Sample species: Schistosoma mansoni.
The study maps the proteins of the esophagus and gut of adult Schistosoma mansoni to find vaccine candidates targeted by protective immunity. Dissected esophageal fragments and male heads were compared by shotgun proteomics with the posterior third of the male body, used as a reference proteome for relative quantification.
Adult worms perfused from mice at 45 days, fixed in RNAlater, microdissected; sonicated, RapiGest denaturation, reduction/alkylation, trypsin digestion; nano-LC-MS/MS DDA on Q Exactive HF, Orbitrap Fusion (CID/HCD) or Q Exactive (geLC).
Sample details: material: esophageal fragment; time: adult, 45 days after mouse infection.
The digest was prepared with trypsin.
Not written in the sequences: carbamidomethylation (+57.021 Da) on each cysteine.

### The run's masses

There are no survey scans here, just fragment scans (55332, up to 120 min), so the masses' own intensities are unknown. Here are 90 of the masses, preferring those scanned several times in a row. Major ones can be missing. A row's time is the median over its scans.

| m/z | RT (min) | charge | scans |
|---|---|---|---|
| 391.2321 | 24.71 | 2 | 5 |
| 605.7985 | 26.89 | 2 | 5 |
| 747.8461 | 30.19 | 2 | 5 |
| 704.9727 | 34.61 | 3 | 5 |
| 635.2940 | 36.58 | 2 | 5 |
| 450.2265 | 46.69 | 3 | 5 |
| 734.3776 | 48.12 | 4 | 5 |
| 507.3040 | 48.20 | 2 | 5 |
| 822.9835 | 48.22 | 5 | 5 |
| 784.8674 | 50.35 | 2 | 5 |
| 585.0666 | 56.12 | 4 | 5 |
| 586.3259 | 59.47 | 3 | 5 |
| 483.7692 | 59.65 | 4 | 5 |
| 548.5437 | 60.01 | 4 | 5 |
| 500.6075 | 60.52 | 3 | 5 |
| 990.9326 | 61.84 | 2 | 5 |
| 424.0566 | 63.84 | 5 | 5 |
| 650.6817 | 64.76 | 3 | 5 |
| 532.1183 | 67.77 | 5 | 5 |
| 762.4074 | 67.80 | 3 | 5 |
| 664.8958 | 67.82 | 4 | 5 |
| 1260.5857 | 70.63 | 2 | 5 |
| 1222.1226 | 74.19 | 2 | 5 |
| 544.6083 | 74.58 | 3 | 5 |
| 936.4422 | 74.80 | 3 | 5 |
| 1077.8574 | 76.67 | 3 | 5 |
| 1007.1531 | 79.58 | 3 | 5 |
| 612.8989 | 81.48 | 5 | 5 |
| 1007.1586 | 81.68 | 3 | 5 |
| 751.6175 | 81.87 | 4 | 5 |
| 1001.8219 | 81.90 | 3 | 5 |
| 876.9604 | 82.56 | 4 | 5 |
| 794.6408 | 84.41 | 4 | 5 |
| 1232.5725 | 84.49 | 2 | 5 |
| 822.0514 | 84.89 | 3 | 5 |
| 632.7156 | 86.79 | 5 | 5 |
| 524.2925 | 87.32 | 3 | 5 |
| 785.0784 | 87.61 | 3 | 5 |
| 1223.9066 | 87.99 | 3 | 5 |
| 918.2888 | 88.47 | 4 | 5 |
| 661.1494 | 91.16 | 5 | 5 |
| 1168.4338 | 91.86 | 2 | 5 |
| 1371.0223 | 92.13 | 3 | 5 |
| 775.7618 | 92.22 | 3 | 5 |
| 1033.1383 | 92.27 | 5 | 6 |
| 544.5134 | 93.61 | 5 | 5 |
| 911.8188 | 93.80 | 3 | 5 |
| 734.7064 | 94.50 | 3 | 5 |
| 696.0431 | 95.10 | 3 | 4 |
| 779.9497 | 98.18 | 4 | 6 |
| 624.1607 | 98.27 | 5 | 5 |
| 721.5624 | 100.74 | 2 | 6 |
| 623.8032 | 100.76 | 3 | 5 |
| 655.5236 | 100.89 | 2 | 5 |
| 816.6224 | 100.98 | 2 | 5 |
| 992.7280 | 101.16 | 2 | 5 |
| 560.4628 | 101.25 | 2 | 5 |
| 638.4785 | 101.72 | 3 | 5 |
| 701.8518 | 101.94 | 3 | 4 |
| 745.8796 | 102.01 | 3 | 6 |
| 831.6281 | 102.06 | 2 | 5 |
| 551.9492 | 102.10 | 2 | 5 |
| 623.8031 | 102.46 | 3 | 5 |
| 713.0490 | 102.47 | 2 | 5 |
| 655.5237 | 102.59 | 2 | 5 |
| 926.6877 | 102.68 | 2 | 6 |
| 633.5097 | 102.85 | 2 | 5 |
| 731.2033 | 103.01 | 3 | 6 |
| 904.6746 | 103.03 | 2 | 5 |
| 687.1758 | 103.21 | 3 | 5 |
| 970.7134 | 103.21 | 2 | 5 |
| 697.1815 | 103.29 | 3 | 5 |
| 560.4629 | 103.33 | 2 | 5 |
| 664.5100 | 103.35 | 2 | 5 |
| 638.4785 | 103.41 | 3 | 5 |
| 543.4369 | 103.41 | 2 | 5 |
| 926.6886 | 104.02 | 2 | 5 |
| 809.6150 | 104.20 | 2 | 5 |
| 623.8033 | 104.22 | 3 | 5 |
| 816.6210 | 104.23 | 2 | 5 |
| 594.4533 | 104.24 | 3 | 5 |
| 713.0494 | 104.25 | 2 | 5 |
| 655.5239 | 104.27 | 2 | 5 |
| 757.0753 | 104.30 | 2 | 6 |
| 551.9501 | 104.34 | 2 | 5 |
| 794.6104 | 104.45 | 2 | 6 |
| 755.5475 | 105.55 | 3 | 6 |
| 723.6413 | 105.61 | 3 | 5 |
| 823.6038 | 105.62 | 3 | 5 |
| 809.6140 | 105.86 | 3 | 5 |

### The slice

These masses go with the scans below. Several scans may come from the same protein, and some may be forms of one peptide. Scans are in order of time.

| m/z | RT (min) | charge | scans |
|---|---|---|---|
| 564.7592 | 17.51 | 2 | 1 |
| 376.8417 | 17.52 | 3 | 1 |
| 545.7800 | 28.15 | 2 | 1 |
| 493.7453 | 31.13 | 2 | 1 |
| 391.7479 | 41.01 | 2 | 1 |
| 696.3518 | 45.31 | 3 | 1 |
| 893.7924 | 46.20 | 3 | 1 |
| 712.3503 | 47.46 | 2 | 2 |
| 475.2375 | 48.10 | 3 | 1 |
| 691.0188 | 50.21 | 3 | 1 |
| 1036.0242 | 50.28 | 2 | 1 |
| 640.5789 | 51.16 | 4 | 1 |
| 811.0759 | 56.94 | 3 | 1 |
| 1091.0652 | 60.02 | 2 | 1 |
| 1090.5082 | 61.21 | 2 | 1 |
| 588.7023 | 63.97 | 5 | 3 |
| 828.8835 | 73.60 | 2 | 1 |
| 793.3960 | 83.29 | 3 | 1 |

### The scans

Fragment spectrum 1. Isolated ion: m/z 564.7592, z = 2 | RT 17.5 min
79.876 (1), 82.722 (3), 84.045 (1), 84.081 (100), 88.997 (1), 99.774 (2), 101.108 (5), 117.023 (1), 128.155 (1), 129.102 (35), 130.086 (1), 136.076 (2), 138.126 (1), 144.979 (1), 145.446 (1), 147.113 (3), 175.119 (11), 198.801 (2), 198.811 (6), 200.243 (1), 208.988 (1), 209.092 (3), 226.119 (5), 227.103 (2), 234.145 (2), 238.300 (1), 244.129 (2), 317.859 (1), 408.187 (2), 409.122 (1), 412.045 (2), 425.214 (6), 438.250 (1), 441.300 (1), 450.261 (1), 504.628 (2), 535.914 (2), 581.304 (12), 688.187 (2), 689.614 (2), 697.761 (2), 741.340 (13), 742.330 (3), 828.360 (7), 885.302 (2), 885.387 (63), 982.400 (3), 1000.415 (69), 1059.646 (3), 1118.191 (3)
Hits: {"KDGSCGVSYR": "near certain, 99%"}
From: Filamin (A0A3Q0KB95)
Peaks accounted for: 84.081 -> imm. K-NH3 | 101.108 -> a1 | 136.076 -> imm. Y | 175.119 -> y1 | 226.119 -> b2-H2O | 227.103 -> b2-NH3 | 244.129 -> b2 | 408.187 -> y3-NH3 | 425.214 -> y3 | 581.304 -> y5 | 741.340 -> y6 | 828.360 -> y7 | 885.387 -> y8 | 982.400 -> y9-H2O | 1000.415 -> y9

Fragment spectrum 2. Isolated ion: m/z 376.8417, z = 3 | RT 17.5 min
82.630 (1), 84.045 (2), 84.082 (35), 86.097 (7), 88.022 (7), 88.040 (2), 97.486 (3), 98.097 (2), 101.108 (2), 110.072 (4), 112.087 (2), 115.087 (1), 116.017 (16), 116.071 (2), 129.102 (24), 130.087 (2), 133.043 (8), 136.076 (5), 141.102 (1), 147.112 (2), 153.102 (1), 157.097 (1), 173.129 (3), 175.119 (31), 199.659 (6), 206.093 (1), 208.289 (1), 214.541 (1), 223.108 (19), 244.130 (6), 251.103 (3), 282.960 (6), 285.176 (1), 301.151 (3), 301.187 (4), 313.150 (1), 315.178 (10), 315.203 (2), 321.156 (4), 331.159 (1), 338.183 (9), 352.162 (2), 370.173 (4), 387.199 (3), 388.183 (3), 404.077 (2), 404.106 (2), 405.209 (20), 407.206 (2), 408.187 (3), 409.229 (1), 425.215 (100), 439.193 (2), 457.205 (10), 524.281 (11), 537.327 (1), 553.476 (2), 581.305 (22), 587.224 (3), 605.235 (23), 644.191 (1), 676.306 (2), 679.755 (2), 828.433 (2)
The same neutral mass as scan 1, at another charge and at about the same time. The peaks in common include scan 1's b2, y1, y3 and y5.
Hits: {"KDGSCGVSYR": "near certain, 99%"}
From: Filamin (A0A3Q0KB95)
Peaks accounted for: 84.082 -> imm. K-NH3 | 88.040 -> imm. D | 101.108 -> a1 | 112.087 -> imm. R-NH3 | 129.102 -> internal GV-CO | 133.043 -> imm. C(cam) | 136.076 -> imm. Y | 157.097 -> internal GV | 175.119 -> y1 | 223.108 -> internal SY-CO | 244.130 -> b2 | 251.103 -> internal SY | 301.151 -> b3 | 321.156 -> y2-NH3 | 338.183 -> y2 | 370.173 -> b4-H2O | 388.183 -> b4 | 407.206 -> y3-H2O | 408.187 -> y3-NH3 | 425.215 -> y3 | 524.281 -> y4 | 581.305 -> y5 | 587.224 -> b6-H2O | 605.235 -> b6

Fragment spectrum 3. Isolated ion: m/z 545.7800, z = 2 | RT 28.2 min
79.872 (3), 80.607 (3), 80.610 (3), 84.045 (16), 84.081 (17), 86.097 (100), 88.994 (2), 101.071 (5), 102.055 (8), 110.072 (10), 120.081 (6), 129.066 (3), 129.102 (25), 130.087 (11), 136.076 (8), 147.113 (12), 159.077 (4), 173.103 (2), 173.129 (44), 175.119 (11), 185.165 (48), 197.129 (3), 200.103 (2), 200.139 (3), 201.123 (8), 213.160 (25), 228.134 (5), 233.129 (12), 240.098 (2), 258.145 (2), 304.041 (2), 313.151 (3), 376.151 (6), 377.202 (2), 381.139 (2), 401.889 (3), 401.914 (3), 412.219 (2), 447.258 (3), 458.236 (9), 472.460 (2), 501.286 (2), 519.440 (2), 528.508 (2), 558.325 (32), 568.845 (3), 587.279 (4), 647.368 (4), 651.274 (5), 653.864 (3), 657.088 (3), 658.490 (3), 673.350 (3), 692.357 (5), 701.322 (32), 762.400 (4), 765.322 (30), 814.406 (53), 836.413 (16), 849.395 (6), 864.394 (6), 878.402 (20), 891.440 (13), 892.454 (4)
Hits: {"VIINEAM(+15.99)ER": "very likely, 90%"}
From: Filamin (A0A3Q0KB95)
Peaks accounted for: 84.045 -> imm. E-H2O | 86.097 -> imm. L/I | 102.055 -> imm. E | 175.119 -> y1 | 185.165 -> a2 | 213.160 -> b2 | 458.236 -> y4-CH4SO | 587.279 -> y5-CH4SO | 651.274 -> y5 | 701.322 -> y6-CH4SO | 765.322 -> y6 | 814.406 -> y7-CH4SO | 878.402 -> y7

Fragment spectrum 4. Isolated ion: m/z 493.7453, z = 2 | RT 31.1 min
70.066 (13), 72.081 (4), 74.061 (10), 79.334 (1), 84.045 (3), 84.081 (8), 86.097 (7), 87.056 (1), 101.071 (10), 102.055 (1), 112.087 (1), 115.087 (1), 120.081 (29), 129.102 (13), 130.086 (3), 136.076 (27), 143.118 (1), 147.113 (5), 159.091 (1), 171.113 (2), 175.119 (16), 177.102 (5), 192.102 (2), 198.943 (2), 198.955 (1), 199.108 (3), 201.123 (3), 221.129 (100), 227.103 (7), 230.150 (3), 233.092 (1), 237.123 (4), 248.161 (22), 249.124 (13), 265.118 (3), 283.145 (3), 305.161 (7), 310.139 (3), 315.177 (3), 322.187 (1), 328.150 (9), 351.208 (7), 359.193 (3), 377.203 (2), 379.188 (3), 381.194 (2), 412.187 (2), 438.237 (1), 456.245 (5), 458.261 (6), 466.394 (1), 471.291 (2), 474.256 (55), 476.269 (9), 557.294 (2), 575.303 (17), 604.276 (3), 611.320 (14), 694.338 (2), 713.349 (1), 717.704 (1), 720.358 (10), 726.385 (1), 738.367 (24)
Hits: {"TFYTPETK": "near certain, 99%"}
From: Filamin (A0A3Q0KB95)
Peaks accounted for: 70.066 -> imm. P | 74.061 -> a1 | 84.045 -> imm. E-H2O | 84.081 -> imm. K-NH3 | 102.055 -> imm. E | 120.081 -> imm. F | 129.102 -> y1-H2O | 130.086 -> y1-NH3 | 136.076 -> imm. Y | 147.113 -> y1 | 171.113 -> internal TP-CO | 199.108 -> internal TP | 221.129 -> a2 | 227.103 -> internal PE | 230.150 -> y2-H2O | 237.123 -> internal YT-CO | 248.161 -> y2 | 249.124 -> b2 | 265.118 -> internal YT | 310.139 -> internal TPE-H2O | 328.150 -> internal TPE | 359.193 -> y3-H2O | 377.203 -> y3 | 412.187 -> b3 | 456.245 -> y4-H2O | 474.256 -> y4 | 557.294 -> y5-H2O | 575.303 -> y5 | 720.358 -> y6-H2O | 738.367 -> y6

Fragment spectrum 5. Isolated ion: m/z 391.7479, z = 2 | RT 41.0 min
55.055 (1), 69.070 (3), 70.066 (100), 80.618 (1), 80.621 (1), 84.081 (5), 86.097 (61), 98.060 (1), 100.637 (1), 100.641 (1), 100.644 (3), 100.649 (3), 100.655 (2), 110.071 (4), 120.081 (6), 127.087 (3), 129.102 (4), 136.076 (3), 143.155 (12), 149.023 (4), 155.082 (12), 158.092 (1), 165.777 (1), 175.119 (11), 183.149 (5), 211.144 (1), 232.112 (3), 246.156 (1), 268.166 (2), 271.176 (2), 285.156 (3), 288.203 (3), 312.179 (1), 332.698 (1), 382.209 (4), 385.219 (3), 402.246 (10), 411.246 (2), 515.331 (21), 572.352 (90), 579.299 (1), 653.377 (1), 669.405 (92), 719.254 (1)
Hits: {"IPGINIR": "very likely, 85%", "LPGLNLR": "long shot, 15%"}
From: Filamin (A0A3Q0KB95)
Peaks accounted for (best match): 70.066 -> imm. P | 86.097 -> imm. L/I | 127.087 -> internal PG-CO | 155.082 -> internal PG | 158.092 -> y1-NH3 | 175.119 -> y1 | 183.149 -> a2 | 211.144 -> b2 | 268.166 -> b3 | 271.176 -> y2-NH3 | 285.156 -> internal GIN | 288.203 -> y2 | 382.209 -> internal PGIN | 385.219 -> y3-NH3 | 402.246 -> y3 | 515.331 -> y4 | 572.352 -> y5 | 669.405 -> y6

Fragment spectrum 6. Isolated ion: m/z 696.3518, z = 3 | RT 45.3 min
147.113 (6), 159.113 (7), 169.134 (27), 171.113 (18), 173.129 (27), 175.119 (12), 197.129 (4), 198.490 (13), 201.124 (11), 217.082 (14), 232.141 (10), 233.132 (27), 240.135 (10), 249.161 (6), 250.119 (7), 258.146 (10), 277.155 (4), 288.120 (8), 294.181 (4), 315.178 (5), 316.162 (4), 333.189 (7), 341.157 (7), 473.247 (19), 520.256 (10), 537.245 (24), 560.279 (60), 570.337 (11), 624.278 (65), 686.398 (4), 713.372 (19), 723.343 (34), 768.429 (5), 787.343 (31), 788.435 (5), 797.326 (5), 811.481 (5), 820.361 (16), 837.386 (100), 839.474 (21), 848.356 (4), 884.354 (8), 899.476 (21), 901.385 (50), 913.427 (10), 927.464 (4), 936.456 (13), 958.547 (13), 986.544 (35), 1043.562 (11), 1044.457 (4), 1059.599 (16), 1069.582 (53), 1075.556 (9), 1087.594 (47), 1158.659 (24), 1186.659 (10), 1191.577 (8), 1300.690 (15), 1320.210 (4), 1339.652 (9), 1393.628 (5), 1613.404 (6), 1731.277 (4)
Hits: {"GLSVGRPTAFTVNYSGM(+15.99)TGR": "near certain, 99%"}
From: Filamin (A0A3Q0KB95)
Peaks accounted for: 171.113 -> b2 | 173.129 -> internal LS-CO | 175.119 -> y1 | 201.124 -> internal LS | 232.141 -> y2 | 240.135 -> b3-H2O | 258.146 -> b3 | 277.155 -> b6-NH3++ | 315.178 -> y3-H2O | 316.162 -> y3-NH3 | 333.189 -> y3 | 473.247 -> y5-CH4SO | 537.245 -> y5 | 560.279 -> y6-CH4SO | 570.337 -> b6 | 624.278 -> y6 | 723.343 -> y7-CH4SO | 787.343 -> y7 | 811.481 -> a9 | 837.386 -> y8-CH4SO | 839.474 -> b9 | 884.354 -> y8-NH3 | 901.385 -> y8 | 936.456 -> y9-CH4SO | 958.547 -> a10 | 986.544 -> b10 | 1059.599 -> a11 | 1069.582 -> b11-H2O | 1087.594 -> b11 | 1158.659 -> a12 | 1186.659 -> b12

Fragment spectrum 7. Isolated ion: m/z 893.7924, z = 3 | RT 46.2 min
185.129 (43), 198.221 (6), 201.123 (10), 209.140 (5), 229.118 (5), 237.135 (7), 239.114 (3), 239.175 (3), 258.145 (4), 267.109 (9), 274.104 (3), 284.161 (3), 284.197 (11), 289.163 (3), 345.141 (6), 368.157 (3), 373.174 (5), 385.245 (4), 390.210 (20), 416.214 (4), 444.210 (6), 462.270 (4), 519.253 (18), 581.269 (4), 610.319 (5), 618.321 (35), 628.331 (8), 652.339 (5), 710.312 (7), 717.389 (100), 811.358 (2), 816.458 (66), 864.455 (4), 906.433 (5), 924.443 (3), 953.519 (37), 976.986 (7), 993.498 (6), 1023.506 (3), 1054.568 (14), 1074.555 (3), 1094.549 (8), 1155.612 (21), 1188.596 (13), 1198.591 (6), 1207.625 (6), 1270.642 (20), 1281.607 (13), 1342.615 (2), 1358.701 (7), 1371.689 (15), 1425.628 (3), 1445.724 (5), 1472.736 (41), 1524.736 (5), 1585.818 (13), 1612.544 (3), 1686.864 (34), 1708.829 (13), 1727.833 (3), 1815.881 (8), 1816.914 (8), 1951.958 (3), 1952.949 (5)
Hits: {"AIVTGDAVHETITTDTTHVVVETGGR": "near certain, 99%"}
From: Filamin (A0A3Q0KB95)
Peaks accounted for: 185.129 -> b2 | 201.123 -> internal VT | 209.140 -> internal VH-CO | 237.135 -> internal VH | 239.114 -> internal TH | 258.145 -> internal VTG | 267.109 -> internal HE | 274.104 -> internal TGD | 284.197 -> b3 | 289.163 -> y3 | 345.141 -> internal TGDA | 368.157 -> internal HET | 373.174 -> internal VTGD | 385.245 -> b4 | 390.210 -> y4 | 519.253 -> y5 | 610.319 -> b7-H2O | 618.321 -> y6 | 628.331 -> b7 | 717.389 -> y7 | 816.458 -> y8 | 864.455 -> b9 | 953.519 -> y9 | 976.986 -> y18++ | 993.498 -> b10 | 1054.568 -> y10 | 1094.549 -> b11 | 1155.612 -> y11 | 1198.591 -> y23++ | 1207.625 -> b12 | 1270.642 -> y12 | 1371.689 -> y13 | 1472.736 -> y14 | 1585.818 -> y15 | 1686.864 -> y16 | 1708.829 -> b17-H2O
Looks chimeric with: VEISGLNEQNQISVTR (2+, m/z 893.97): 229.118 -> b2 | 462.270 -> y4 | 1074.555 -> y9 | 1188.596 -> y10 | 1358.701 -> y12

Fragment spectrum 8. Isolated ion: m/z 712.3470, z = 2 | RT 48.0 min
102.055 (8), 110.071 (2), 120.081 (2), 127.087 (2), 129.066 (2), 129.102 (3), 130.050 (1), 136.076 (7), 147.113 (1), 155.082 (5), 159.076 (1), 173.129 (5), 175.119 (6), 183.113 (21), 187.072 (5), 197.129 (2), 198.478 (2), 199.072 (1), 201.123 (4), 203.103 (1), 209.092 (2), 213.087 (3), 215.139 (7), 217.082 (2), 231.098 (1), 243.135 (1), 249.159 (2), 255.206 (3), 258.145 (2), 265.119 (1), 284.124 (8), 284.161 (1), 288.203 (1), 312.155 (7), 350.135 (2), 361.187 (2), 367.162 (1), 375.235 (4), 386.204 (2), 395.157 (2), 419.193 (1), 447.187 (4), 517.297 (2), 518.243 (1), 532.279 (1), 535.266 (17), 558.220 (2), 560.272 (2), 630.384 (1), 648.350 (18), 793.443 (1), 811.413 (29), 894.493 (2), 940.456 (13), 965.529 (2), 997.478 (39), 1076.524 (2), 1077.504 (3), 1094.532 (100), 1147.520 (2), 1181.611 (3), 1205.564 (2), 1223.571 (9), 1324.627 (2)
Hits: {"VTEPGEYLCSIR": "near certain, 99%"}
From: Filamin (A0A3Q0KB95)
Peaks accounted for: 102.055 -> imm. E | 127.087 -> internal PG-CO | 136.076 -> imm. Y | 155.082 -> internal PG | 159.076 -> internal GE-CO | 173.129 -> a2 | 175.119 -> y1 | 183.113 -> b2-H2O | 187.072 -> internal GE | 201.123 -> b2 | 203.103 -> internal TE-CO | 213.087 -> internal TE-H2O | 231.098 -> internal TE | 284.124 -> internal EPG | 288.203 -> y2 | 312.155 -> b3-H2O | 350.135 -> internal GEY | 375.235 -> y3 | 447.187 -> internal PGEY | 518.243 -> y4-NH3 | 535.266 -> y4 | 560.272 -> internal PGEYL | 648.350 -> y5 | 811.413 -> y6 | 940.456 -> y7 | 997.478 -> y8 | 1076.524 -> y9-H2O | 1077.504 -> y9-NH3 | 1094.532 -> y9 | 1205.564 -> y10-H2O | 1223.571 -> y10 | 1324.627 -> y11

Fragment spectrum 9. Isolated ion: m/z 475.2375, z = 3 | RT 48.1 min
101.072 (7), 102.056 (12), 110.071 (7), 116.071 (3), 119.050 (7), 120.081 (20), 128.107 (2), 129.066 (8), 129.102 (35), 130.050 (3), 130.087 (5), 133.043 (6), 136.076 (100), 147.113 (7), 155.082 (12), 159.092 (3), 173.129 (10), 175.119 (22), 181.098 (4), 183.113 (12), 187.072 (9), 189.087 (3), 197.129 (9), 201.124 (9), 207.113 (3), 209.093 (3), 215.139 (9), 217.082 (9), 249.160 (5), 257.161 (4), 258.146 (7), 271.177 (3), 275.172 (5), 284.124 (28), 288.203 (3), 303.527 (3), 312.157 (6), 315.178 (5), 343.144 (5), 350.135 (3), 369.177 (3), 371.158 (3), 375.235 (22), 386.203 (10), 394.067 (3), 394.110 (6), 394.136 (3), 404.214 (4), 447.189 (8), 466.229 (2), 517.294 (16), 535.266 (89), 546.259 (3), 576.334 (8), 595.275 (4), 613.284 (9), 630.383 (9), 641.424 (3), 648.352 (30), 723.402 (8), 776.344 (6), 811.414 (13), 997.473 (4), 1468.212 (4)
The same neutral mass as scan 8, at another charge and at about the same time. Shared peaks include that scan's b2, y1, y2, y3, y4, y5, y6 and y8.
Hits: {"VTEPGEYLCSIR": "very likely, 90%"}
From: Filamin (A0A3Q0KB95)
Peaks accounted for: 102.056 -> imm. E | 133.043 -> imm. C(cam) | 136.076 -> imm. Y | 155.082 -> internal PG | 173.129 -> a2 | 175.119 -> y1 | 183.113 -> b2-H2O | 187.072 -> internal GE | 201.124 -> b2 | 271.177 -> y2-NH3 | 284.124 -> internal EPG | 288.203 -> y2 | 312.157 -> b3-H2O | 350.135 -> internal GEY | 375.235 -> y3 | 447.189 -> internal PGEY | 466.229 -> b5-H2O | 535.266 -> y4 | 595.275 -> b6-H2O | 613.284 -> b6 | 648.352 -> y5 | 776.344 -> b7 | 811.414 -> y6 | 997.473 -> y8

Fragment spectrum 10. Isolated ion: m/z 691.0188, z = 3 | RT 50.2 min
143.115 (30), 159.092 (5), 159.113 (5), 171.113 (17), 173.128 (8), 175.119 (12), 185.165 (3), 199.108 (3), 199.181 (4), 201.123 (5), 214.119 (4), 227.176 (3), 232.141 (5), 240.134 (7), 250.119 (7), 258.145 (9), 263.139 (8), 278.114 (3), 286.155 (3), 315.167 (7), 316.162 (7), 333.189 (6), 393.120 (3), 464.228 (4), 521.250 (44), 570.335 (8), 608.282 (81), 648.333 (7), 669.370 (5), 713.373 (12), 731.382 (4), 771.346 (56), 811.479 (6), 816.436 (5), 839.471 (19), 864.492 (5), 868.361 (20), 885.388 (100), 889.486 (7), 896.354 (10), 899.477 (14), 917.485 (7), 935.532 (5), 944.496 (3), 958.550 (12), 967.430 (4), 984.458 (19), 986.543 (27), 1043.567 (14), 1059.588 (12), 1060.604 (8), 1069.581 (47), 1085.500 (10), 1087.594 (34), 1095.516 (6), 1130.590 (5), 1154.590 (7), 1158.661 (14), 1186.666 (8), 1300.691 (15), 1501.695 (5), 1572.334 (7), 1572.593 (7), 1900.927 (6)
Relative to scan 6, the neutral mass is about 16.00 Da lighter. Recurring here: that scan's b6, b9, b10, b11, b12, y1, y2 and y3. Shifted by that mass: scan 6's y5 to 521.250, y6 to 608.282, y7 to 771.346, y8 to 885.388.
Hits: {"GLSVGRPTAFTVNYSGMTGR": "near certain, 99%"}
From: Filamin (A0A3Q0KB95)
Peaks accounted for: 171.113 -> b2 | 173.128 -> internal LS-CO | 175.119 -> y1 | 199.108 -> internal PT | 201.123 -> internal LS | 214.119 -> internal VN | 232.141 -> y2 | 240.134 -> b3-H2O | 250.119 -> internal NY-CO | 258.145 -> b3 | 278.114 -> internal NY | 315.167 -> internal TVN | 316.162 -> y3-NH3 | 333.189 -> y3 | 464.228 -> y4 | 521.250 -> y5 | 570.335 -> b6 | 608.282 -> y6 | 771.346 -> y7 | 811.479 -> a9 | 839.471 -> b9 | 868.361 -> y8-NH3 | 885.388 -> y8 | 958.550 -> a10 | 967.430 -> y9-NH3 | 984.458 -> y9 | 986.543 -> b10 | 1059.588 -> a11 | 1069.581 -> b11-H2O | 1085.500 -> y10 | 1087.594 -> b11 | 1158.661 -> a12 | 1186.666 -> b12 | 1300.691 -> b13 | 1900.927 -> y18

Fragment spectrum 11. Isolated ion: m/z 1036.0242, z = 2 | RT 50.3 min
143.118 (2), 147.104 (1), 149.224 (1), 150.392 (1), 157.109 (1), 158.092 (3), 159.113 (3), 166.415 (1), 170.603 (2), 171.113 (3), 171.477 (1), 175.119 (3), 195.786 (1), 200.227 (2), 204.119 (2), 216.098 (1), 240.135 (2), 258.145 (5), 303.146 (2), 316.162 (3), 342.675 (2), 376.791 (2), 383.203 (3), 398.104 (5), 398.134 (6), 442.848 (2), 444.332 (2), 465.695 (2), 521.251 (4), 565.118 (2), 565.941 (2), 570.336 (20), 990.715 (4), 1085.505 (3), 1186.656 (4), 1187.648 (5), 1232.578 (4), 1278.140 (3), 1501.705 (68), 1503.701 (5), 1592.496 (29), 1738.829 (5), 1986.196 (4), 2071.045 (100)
Same neutral mass as scan 10, at another charge and at about the same time. The peaks in common include scan 10's b2, b3, b6, b12, y1, y5 and y10.
Hits: {"GLSVGRPTAFTVNYSGMTGR": "very likely, 90%"}
From: Filamin (A0A3Q0KB95)
Peaks accounted for: 143.118 -> a2 | 157.109 -> y1-H2O | 158.092 -> y1-NH3 | 171.113 -> b2 | 175.119 -> y1 | 240.135 -> b3-H2O | 258.145 -> b3 | 316.162 -> y3-NH3 | 521.251 -> y5 | 570.336 -> b6 | 1085.505 -> y10 | 1186.656 -> b12 | 1232.578 -> y11 | 1501.705 -> y14 | 2071.045 -> prec

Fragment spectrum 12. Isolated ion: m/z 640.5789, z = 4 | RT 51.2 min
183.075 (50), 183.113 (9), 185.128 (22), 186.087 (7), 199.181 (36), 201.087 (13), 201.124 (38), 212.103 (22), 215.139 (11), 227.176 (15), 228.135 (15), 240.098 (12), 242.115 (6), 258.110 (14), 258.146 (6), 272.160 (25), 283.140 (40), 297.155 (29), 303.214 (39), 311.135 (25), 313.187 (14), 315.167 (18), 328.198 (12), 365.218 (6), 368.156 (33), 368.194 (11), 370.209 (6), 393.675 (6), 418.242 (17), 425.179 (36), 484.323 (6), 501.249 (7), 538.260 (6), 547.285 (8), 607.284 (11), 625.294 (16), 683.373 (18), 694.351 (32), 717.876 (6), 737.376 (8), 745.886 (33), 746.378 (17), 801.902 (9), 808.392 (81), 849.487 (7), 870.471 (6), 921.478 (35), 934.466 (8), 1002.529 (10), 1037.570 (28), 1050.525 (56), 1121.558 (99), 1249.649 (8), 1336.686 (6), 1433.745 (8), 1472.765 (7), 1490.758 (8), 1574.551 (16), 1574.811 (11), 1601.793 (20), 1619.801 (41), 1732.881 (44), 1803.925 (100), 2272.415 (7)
Hits: {"EAGAGGLSIAIEGPSKAEINFEDRK": "very likely, 90%"}
From: Filamin (A0A3Q0KB95)
Peaks accounted for: 183.075 -> b2-H2O | 183.113 -> internal LS-H2O | 185.128 -> internal IA | 186.087 -> internal GAG | 201.087 -> b2 | 201.124 -> internal LS | 228.135 -> internal IN | 240.098 -> b3-H2O | 242.115 -> internal GPS | 258.110 -> b3 | 258.146 -> internal GLS | 272.160 -> internal SIA | 303.214 -> y2 | 311.135 -> b4-H2O | 313.187 -> internal PSK | 315.167 -> internal GGLS | 368.156 -> b5-H2O | 370.209 -> internal GPSK | 418.242 -> y3 | 425.179 -> b6-H2O | 538.260 -> b7-H2O | 547.285 -> y4 | 625.294 -> b8-H2O | 694.351 -> y5 | 737.376 -> y13-NH3++ | 745.886 -> y13++ | 801.902 -> y14-NH3++ | 808.392 -> y6 | 921.478 -> y7 | 1002.529 -> y18++ | 1050.525 -> y8 | 1121.558 -> y9 | 1249.649 -> y10 | 1336.686 -> y11 | 1433.745 -> y12 | 1472.765 -> y13-H2O | 1490.758 -> y13 | 1601.793 -> y14-H2O | 1619.801 -> y14 | 1732.881 -> y15 | 1803.925 -> y16

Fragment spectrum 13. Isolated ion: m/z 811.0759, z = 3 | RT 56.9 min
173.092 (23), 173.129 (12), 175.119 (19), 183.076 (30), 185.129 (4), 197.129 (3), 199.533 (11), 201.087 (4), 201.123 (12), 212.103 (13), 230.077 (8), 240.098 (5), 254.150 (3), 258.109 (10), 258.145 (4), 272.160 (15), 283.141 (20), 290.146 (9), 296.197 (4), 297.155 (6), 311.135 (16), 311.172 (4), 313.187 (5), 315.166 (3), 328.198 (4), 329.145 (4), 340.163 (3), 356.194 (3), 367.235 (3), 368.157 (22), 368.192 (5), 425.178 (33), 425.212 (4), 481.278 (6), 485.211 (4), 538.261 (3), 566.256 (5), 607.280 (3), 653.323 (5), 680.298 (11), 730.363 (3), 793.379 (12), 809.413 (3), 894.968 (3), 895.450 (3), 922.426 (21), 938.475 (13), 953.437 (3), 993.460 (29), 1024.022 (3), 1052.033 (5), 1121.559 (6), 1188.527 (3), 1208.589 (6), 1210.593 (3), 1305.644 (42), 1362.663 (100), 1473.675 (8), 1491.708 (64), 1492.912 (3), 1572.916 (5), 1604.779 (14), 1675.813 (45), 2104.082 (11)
Against scan 12, the neutral mass is about 128.08 Da lighter. Shared peaks include scan 12's b2 and b3. Shifted by that mass: scan 12's y5 to 566.256 (y4 here), y6 to 680.298 (y5 here), y7 to 793.379 (y6 here), y8 to 922.426 (y7 here), y9 to 993.460 (y8 here).
Hits: {"EAGAGGLSIAIEGPSKAEINFEDR": "near certain, 99%"}
From: Filamin (A0A3Q0KB95)
Peaks accounted for: 173.092 -> a2 | 173.129 -> internal LS-CO | 175.119 -> y1 | 183.076 -> b2-H2O | 185.129 -> internal IA | 201.087 -> b2 | 201.123 -> internal LS | 240.098 -> b3-H2O | 254.150 -> internal SIA-H2O | 258.109 -> b3 | 258.145 -> internal GLS | 272.160 -> internal SIA | 290.146 -> y2 | 311.135 -> b4-H2O | 313.187 -> internal PSK | 315.166 -> internal GGLS | 329.145 -> b4 | 368.157 -> b5-H2O | 425.178 -> b6-H2O | 538.261 -> b7-H2O | 566.256 -> y4 | 653.323 -> y11++ | 680.298 -> y5 | 793.379 -> y6 | 809.413 -> b10-H2O | 922.426 -> y7 | 938.475 -> y17++ | 993.460 -> y8 | 1052.033 -> y20++ | 1121.559 -> y9 | 1208.589 -> y10 | 1305.644 -> y11 | 1362.663 -> y12 | 1491.708 -> y13 | 1604.779 -> y14 | 1675.813 -> y15

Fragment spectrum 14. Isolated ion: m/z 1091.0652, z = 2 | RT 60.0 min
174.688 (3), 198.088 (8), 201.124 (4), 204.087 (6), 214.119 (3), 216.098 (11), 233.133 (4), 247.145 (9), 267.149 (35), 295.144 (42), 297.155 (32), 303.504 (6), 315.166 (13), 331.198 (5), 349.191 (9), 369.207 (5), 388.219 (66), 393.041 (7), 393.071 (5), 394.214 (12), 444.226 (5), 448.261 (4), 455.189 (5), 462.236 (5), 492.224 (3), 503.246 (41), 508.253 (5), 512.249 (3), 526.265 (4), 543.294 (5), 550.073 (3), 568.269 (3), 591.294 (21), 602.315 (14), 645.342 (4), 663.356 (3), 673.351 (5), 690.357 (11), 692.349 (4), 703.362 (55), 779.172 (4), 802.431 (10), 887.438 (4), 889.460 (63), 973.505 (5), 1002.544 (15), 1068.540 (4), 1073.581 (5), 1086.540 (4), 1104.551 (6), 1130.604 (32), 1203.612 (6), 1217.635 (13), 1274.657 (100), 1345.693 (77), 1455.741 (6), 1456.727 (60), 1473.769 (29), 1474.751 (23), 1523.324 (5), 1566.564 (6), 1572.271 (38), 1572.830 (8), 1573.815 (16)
Hits: {"FFVNTVQAGSGALSVTVDGPSK": "near certain, 99%"}
From: Filamin (A0A3Q0KB95)
Peaks accounted for: 198.088 -> internal NT-H2O | 201.124 -> internal TV | 214.119 -> internal VN | 216.098 -> internal NT | 247.145 -> internal FV | 267.149 -> a2 | 295.144 -> b2 | 297.155 -> internal VNT-H2O | 315.166 -> internal VNT | 331.198 -> y3 | 388.219 -> y4 | 394.214 -> b3 | 462.236 -> internal FVNT | 503.246 -> y5 | 508.253 -> b4 | 591.294 -> b5-H2O | 602.315 -> y6 | 673.351 -> y15++ | 690.357 -> b6-H2O | 703.362 -> y7 | 802.431 -> y8 | 889.460 -> y9 | 1002.544 -> y10 | 1073.581 -> y11 | 1130.604 -> y12 | 1217.635 -> y13 | 1274.657 -> y14 | 1345.693 -> y15 | 1455.741 -> y16-H2O | 1456.727 -> y16-NH3 | 1473.769 -> y16 | 1572.830 -> y17

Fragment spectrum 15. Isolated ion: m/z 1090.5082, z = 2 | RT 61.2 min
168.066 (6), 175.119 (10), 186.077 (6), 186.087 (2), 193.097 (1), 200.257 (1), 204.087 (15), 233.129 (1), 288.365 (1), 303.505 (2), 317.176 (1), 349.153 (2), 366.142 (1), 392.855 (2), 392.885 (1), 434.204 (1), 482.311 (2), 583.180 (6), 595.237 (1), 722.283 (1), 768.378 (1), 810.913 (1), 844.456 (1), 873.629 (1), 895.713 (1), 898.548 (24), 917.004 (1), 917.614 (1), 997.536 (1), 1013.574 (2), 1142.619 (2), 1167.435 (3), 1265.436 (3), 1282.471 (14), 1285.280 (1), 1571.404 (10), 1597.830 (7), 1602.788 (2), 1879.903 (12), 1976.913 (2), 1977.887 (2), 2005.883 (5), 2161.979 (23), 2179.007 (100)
Hits: {"NADMEPVMQEDAVQIAAVAR with a sodium ion in place of a proton (+21.982 Da) (unlocalised)": "toss-up, 40%", "other": "toss-up, 60%"}
From: Dynein light chain (A0A3Q0KUT2), if the peptide is right
Peaks accounted for: 175.119 -> y1 | 186.087 -> b2 | 583.180 -> b5 | 898.548 -> y9 | 1013.574 -> y10 | 1142.619 -> y11 | 1167.435 -> b10 | 1265.436 -> b11-NH3 | 1282.471 -> b11 | 1597.830 -> y15 | 1879.903 -> y17 | 1976.913 -> y18-H2O | 1977.887 -> y18-NH3 | 2005.883 -> b19

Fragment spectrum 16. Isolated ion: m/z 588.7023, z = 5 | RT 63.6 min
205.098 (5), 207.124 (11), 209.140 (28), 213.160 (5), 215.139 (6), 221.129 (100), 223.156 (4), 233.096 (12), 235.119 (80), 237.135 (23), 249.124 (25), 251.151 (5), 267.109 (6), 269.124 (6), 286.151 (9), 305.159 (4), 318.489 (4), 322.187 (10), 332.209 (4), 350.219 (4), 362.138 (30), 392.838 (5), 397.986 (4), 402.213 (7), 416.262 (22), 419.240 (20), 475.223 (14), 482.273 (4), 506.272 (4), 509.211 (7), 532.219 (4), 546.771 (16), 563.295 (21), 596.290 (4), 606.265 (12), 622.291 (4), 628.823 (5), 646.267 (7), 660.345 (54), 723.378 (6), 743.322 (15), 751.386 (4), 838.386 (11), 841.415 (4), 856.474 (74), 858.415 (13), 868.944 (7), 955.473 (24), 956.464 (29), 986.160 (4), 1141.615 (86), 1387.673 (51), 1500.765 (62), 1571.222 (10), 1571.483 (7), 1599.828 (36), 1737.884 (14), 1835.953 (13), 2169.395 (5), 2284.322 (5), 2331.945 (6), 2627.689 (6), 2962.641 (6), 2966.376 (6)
Hits: {"FTPHENGAHLVHVLMDERPVPGSPFR": "near certain, 99%"}
From: Filamin (A0A3Q0KB95)
Peaks accounted for: 207.124 -> internal PH-CO | 209.140 -> internal VH-CO | 213.160 -> internal LV | 221.129 -> a2 | 223.156 -> internal HL-CO | 235.119 -> internal PH | 237.135 -> internal VH | 249.124 -> b2 | 251.151 -> internal HL | 267.109 -> internal HE | 286.151 -> internal ER | 305.159 -> y2-NH3 | 322.187 -> y2 | 350.219 -> internal HLV | 402.213 -> y3-NH3 | 419.240 -> y3 | 482.273 -> internal ERPV | 506.272 -> y4 | 532.219 -> internal MDER | 563.295 -> y5 | 606.265 -> internal PHENGA | 628.823 -> y11++ | 660.345 -> y6 | 856.474 -> y8 | 868.944 -> y15++ | 1141.615 -> y10 | 1387.673 -> y12 | 1500.765 -> y13 | 1599.828 -> y14 | 1835.953 -> y16

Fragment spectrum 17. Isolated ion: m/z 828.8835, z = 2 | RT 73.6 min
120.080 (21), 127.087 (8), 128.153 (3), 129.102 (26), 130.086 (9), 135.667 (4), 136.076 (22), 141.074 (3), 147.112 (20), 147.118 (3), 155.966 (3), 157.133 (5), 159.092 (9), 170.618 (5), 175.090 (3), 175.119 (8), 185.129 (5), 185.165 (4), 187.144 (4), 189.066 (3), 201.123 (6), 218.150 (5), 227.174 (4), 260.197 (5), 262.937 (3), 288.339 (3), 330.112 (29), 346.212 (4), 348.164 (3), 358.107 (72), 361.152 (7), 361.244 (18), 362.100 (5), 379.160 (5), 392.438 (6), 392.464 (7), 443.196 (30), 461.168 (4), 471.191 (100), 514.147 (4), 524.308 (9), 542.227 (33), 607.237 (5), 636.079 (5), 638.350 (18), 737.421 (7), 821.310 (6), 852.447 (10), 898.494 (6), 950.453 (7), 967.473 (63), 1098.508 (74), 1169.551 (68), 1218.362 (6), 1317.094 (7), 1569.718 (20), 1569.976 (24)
Hits: {"CDVLAMDDVNYTIK": "near certain, 99%"}
From: Filamin (A0A3Q0KB95)
Peaks accounted for: 129.102 -> y1-H2O | 130.086 -> y1-NH3 | 136.076 -> imm. Y | 147.112 -> y1 | 260.197 -> y2 | 361.152 -> internal NYT-H2O | 361.244 -> y3 | 362.100 -> internal MDD | 379.160 -> internal NYT | 461.168 -> internal MDDV | 524.308 -> y4 | 638.350 -> y5 | 737.421 -> y6 | 852.447 -> y7 | 950.453 -> y8-NH3 | 967.473 -> y8 | 1098.508 -> y9 | 1169.551 -> y10

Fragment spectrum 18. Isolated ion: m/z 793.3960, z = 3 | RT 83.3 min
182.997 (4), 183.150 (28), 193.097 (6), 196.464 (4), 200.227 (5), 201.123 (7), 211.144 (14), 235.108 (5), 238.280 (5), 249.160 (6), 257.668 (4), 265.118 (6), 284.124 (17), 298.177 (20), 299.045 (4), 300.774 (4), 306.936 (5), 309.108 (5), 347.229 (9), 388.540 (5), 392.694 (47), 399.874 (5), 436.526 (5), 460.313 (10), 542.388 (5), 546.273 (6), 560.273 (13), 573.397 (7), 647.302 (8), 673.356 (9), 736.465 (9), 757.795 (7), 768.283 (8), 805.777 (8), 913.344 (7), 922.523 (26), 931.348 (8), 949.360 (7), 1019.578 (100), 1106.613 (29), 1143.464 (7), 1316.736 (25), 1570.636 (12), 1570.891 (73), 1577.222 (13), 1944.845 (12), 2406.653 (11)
Hits: {"SDGYDFTYLPLSPGEYLISIK": "very likely, 90%"}
From: Filamin (A0A3Q0KB95)
Peaks accounted for: 284.124 -> internal PGE | 298.177 -> internal PLS | 347.229 -> y3 | 460.313 -> y4 | 560.273 -> internal PGEYL | 573.397 -> y5 | 673.356 -> internal PGEYLI | 736.465 -> y6 | 768.283 -> b7-H2O | 922.523 -> y8 | 931.348 -> b8-H2O | 949.360 -> b8 | 1019.578 -> y9 | 1106.613 -> y10 | 1316.736 -> y12

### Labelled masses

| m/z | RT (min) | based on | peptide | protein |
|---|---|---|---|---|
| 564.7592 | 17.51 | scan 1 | KDGSCGVSYR | Filamin (A0A3Q0KB95) |
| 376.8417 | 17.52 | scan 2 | KDGSCGVSYR | Filamin (A0A3Q0KB95) |
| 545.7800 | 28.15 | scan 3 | VIINEAM(+15.99)ER | Filamin (A0A3Q0KB95) |
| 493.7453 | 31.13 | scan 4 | TFYTPETK | Filamin (A0A3Q0KB95) |
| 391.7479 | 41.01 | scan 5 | IPGINIR | Filamin (A0A3Q0KB95) |
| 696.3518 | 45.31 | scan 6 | GLSVGRPTAFTVNYSGM(+15.99)TGR | Filamin (A0A3Q0KB95) |
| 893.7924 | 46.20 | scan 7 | AIVTGDAVHETITTDTTHVVVETGGR | Filamin (A0A3Q0KB95) |
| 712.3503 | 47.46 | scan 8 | VTEPGEYLCSIR | Filamin (A0A3Q0KB95) |
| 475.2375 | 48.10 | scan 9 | VTEPGEYLCSIR | Filamin (A0A3Q0KB95) |
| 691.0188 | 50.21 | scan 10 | GLSVGRPTAFTVNYSGMTGR | Filamin (A0A3Q0KB95) |
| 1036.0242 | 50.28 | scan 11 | GLSVGRPTAFTVNYSGMTGR | Filamin (A0A3Q0KB95) |
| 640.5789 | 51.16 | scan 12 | EAGAGGLSIAIEGPSKAEINFEDRK | Filamin (A0A3Q0KB95) |
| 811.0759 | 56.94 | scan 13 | EAGAGGLSIAIEGPSKAEINFEDR | Filamin (A0A3Q0KB95) |
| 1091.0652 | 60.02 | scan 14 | FFVNTVQAGSGALSVTVDGPSK | Filamin (A0A3Q0KB95) |
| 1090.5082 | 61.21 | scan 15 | NADMEPVMQEDAVQIAAVAR and a sodium ion in place of a proton (+21.982 Da), position not fixed by the fragments (only a guess) | Dynein light chain (A0A3Q0KUT2), if the peptide is right |
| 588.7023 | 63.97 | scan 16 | FTPHENGAHLVHVLMDERPVPGSPFR | Filamin (A0A3Q0KB95) |
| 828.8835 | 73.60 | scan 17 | CDVLAMDDVNYTIK | Filamin (A0A3Q0KB95) |
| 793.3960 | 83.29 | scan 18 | SDGYDFTYLPLSPGEYLISIK | Filamin (A0A3Q0KB95) |

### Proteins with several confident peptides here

- Scans 1, 2, 3, 4, 5, 6, 7, 8, 9, 10, 11, 12, 13, 14, 16, 17 and 18: 13 peptides of Filamin (A0A3Q0KB95). These scans cover residues 2004-2010, 2026-2039, 2103-2148, 2161-2177, 2188-2207, 2236-2261, 2290-2311, 2320-2340 and 2354-2379 of its 2483 residues.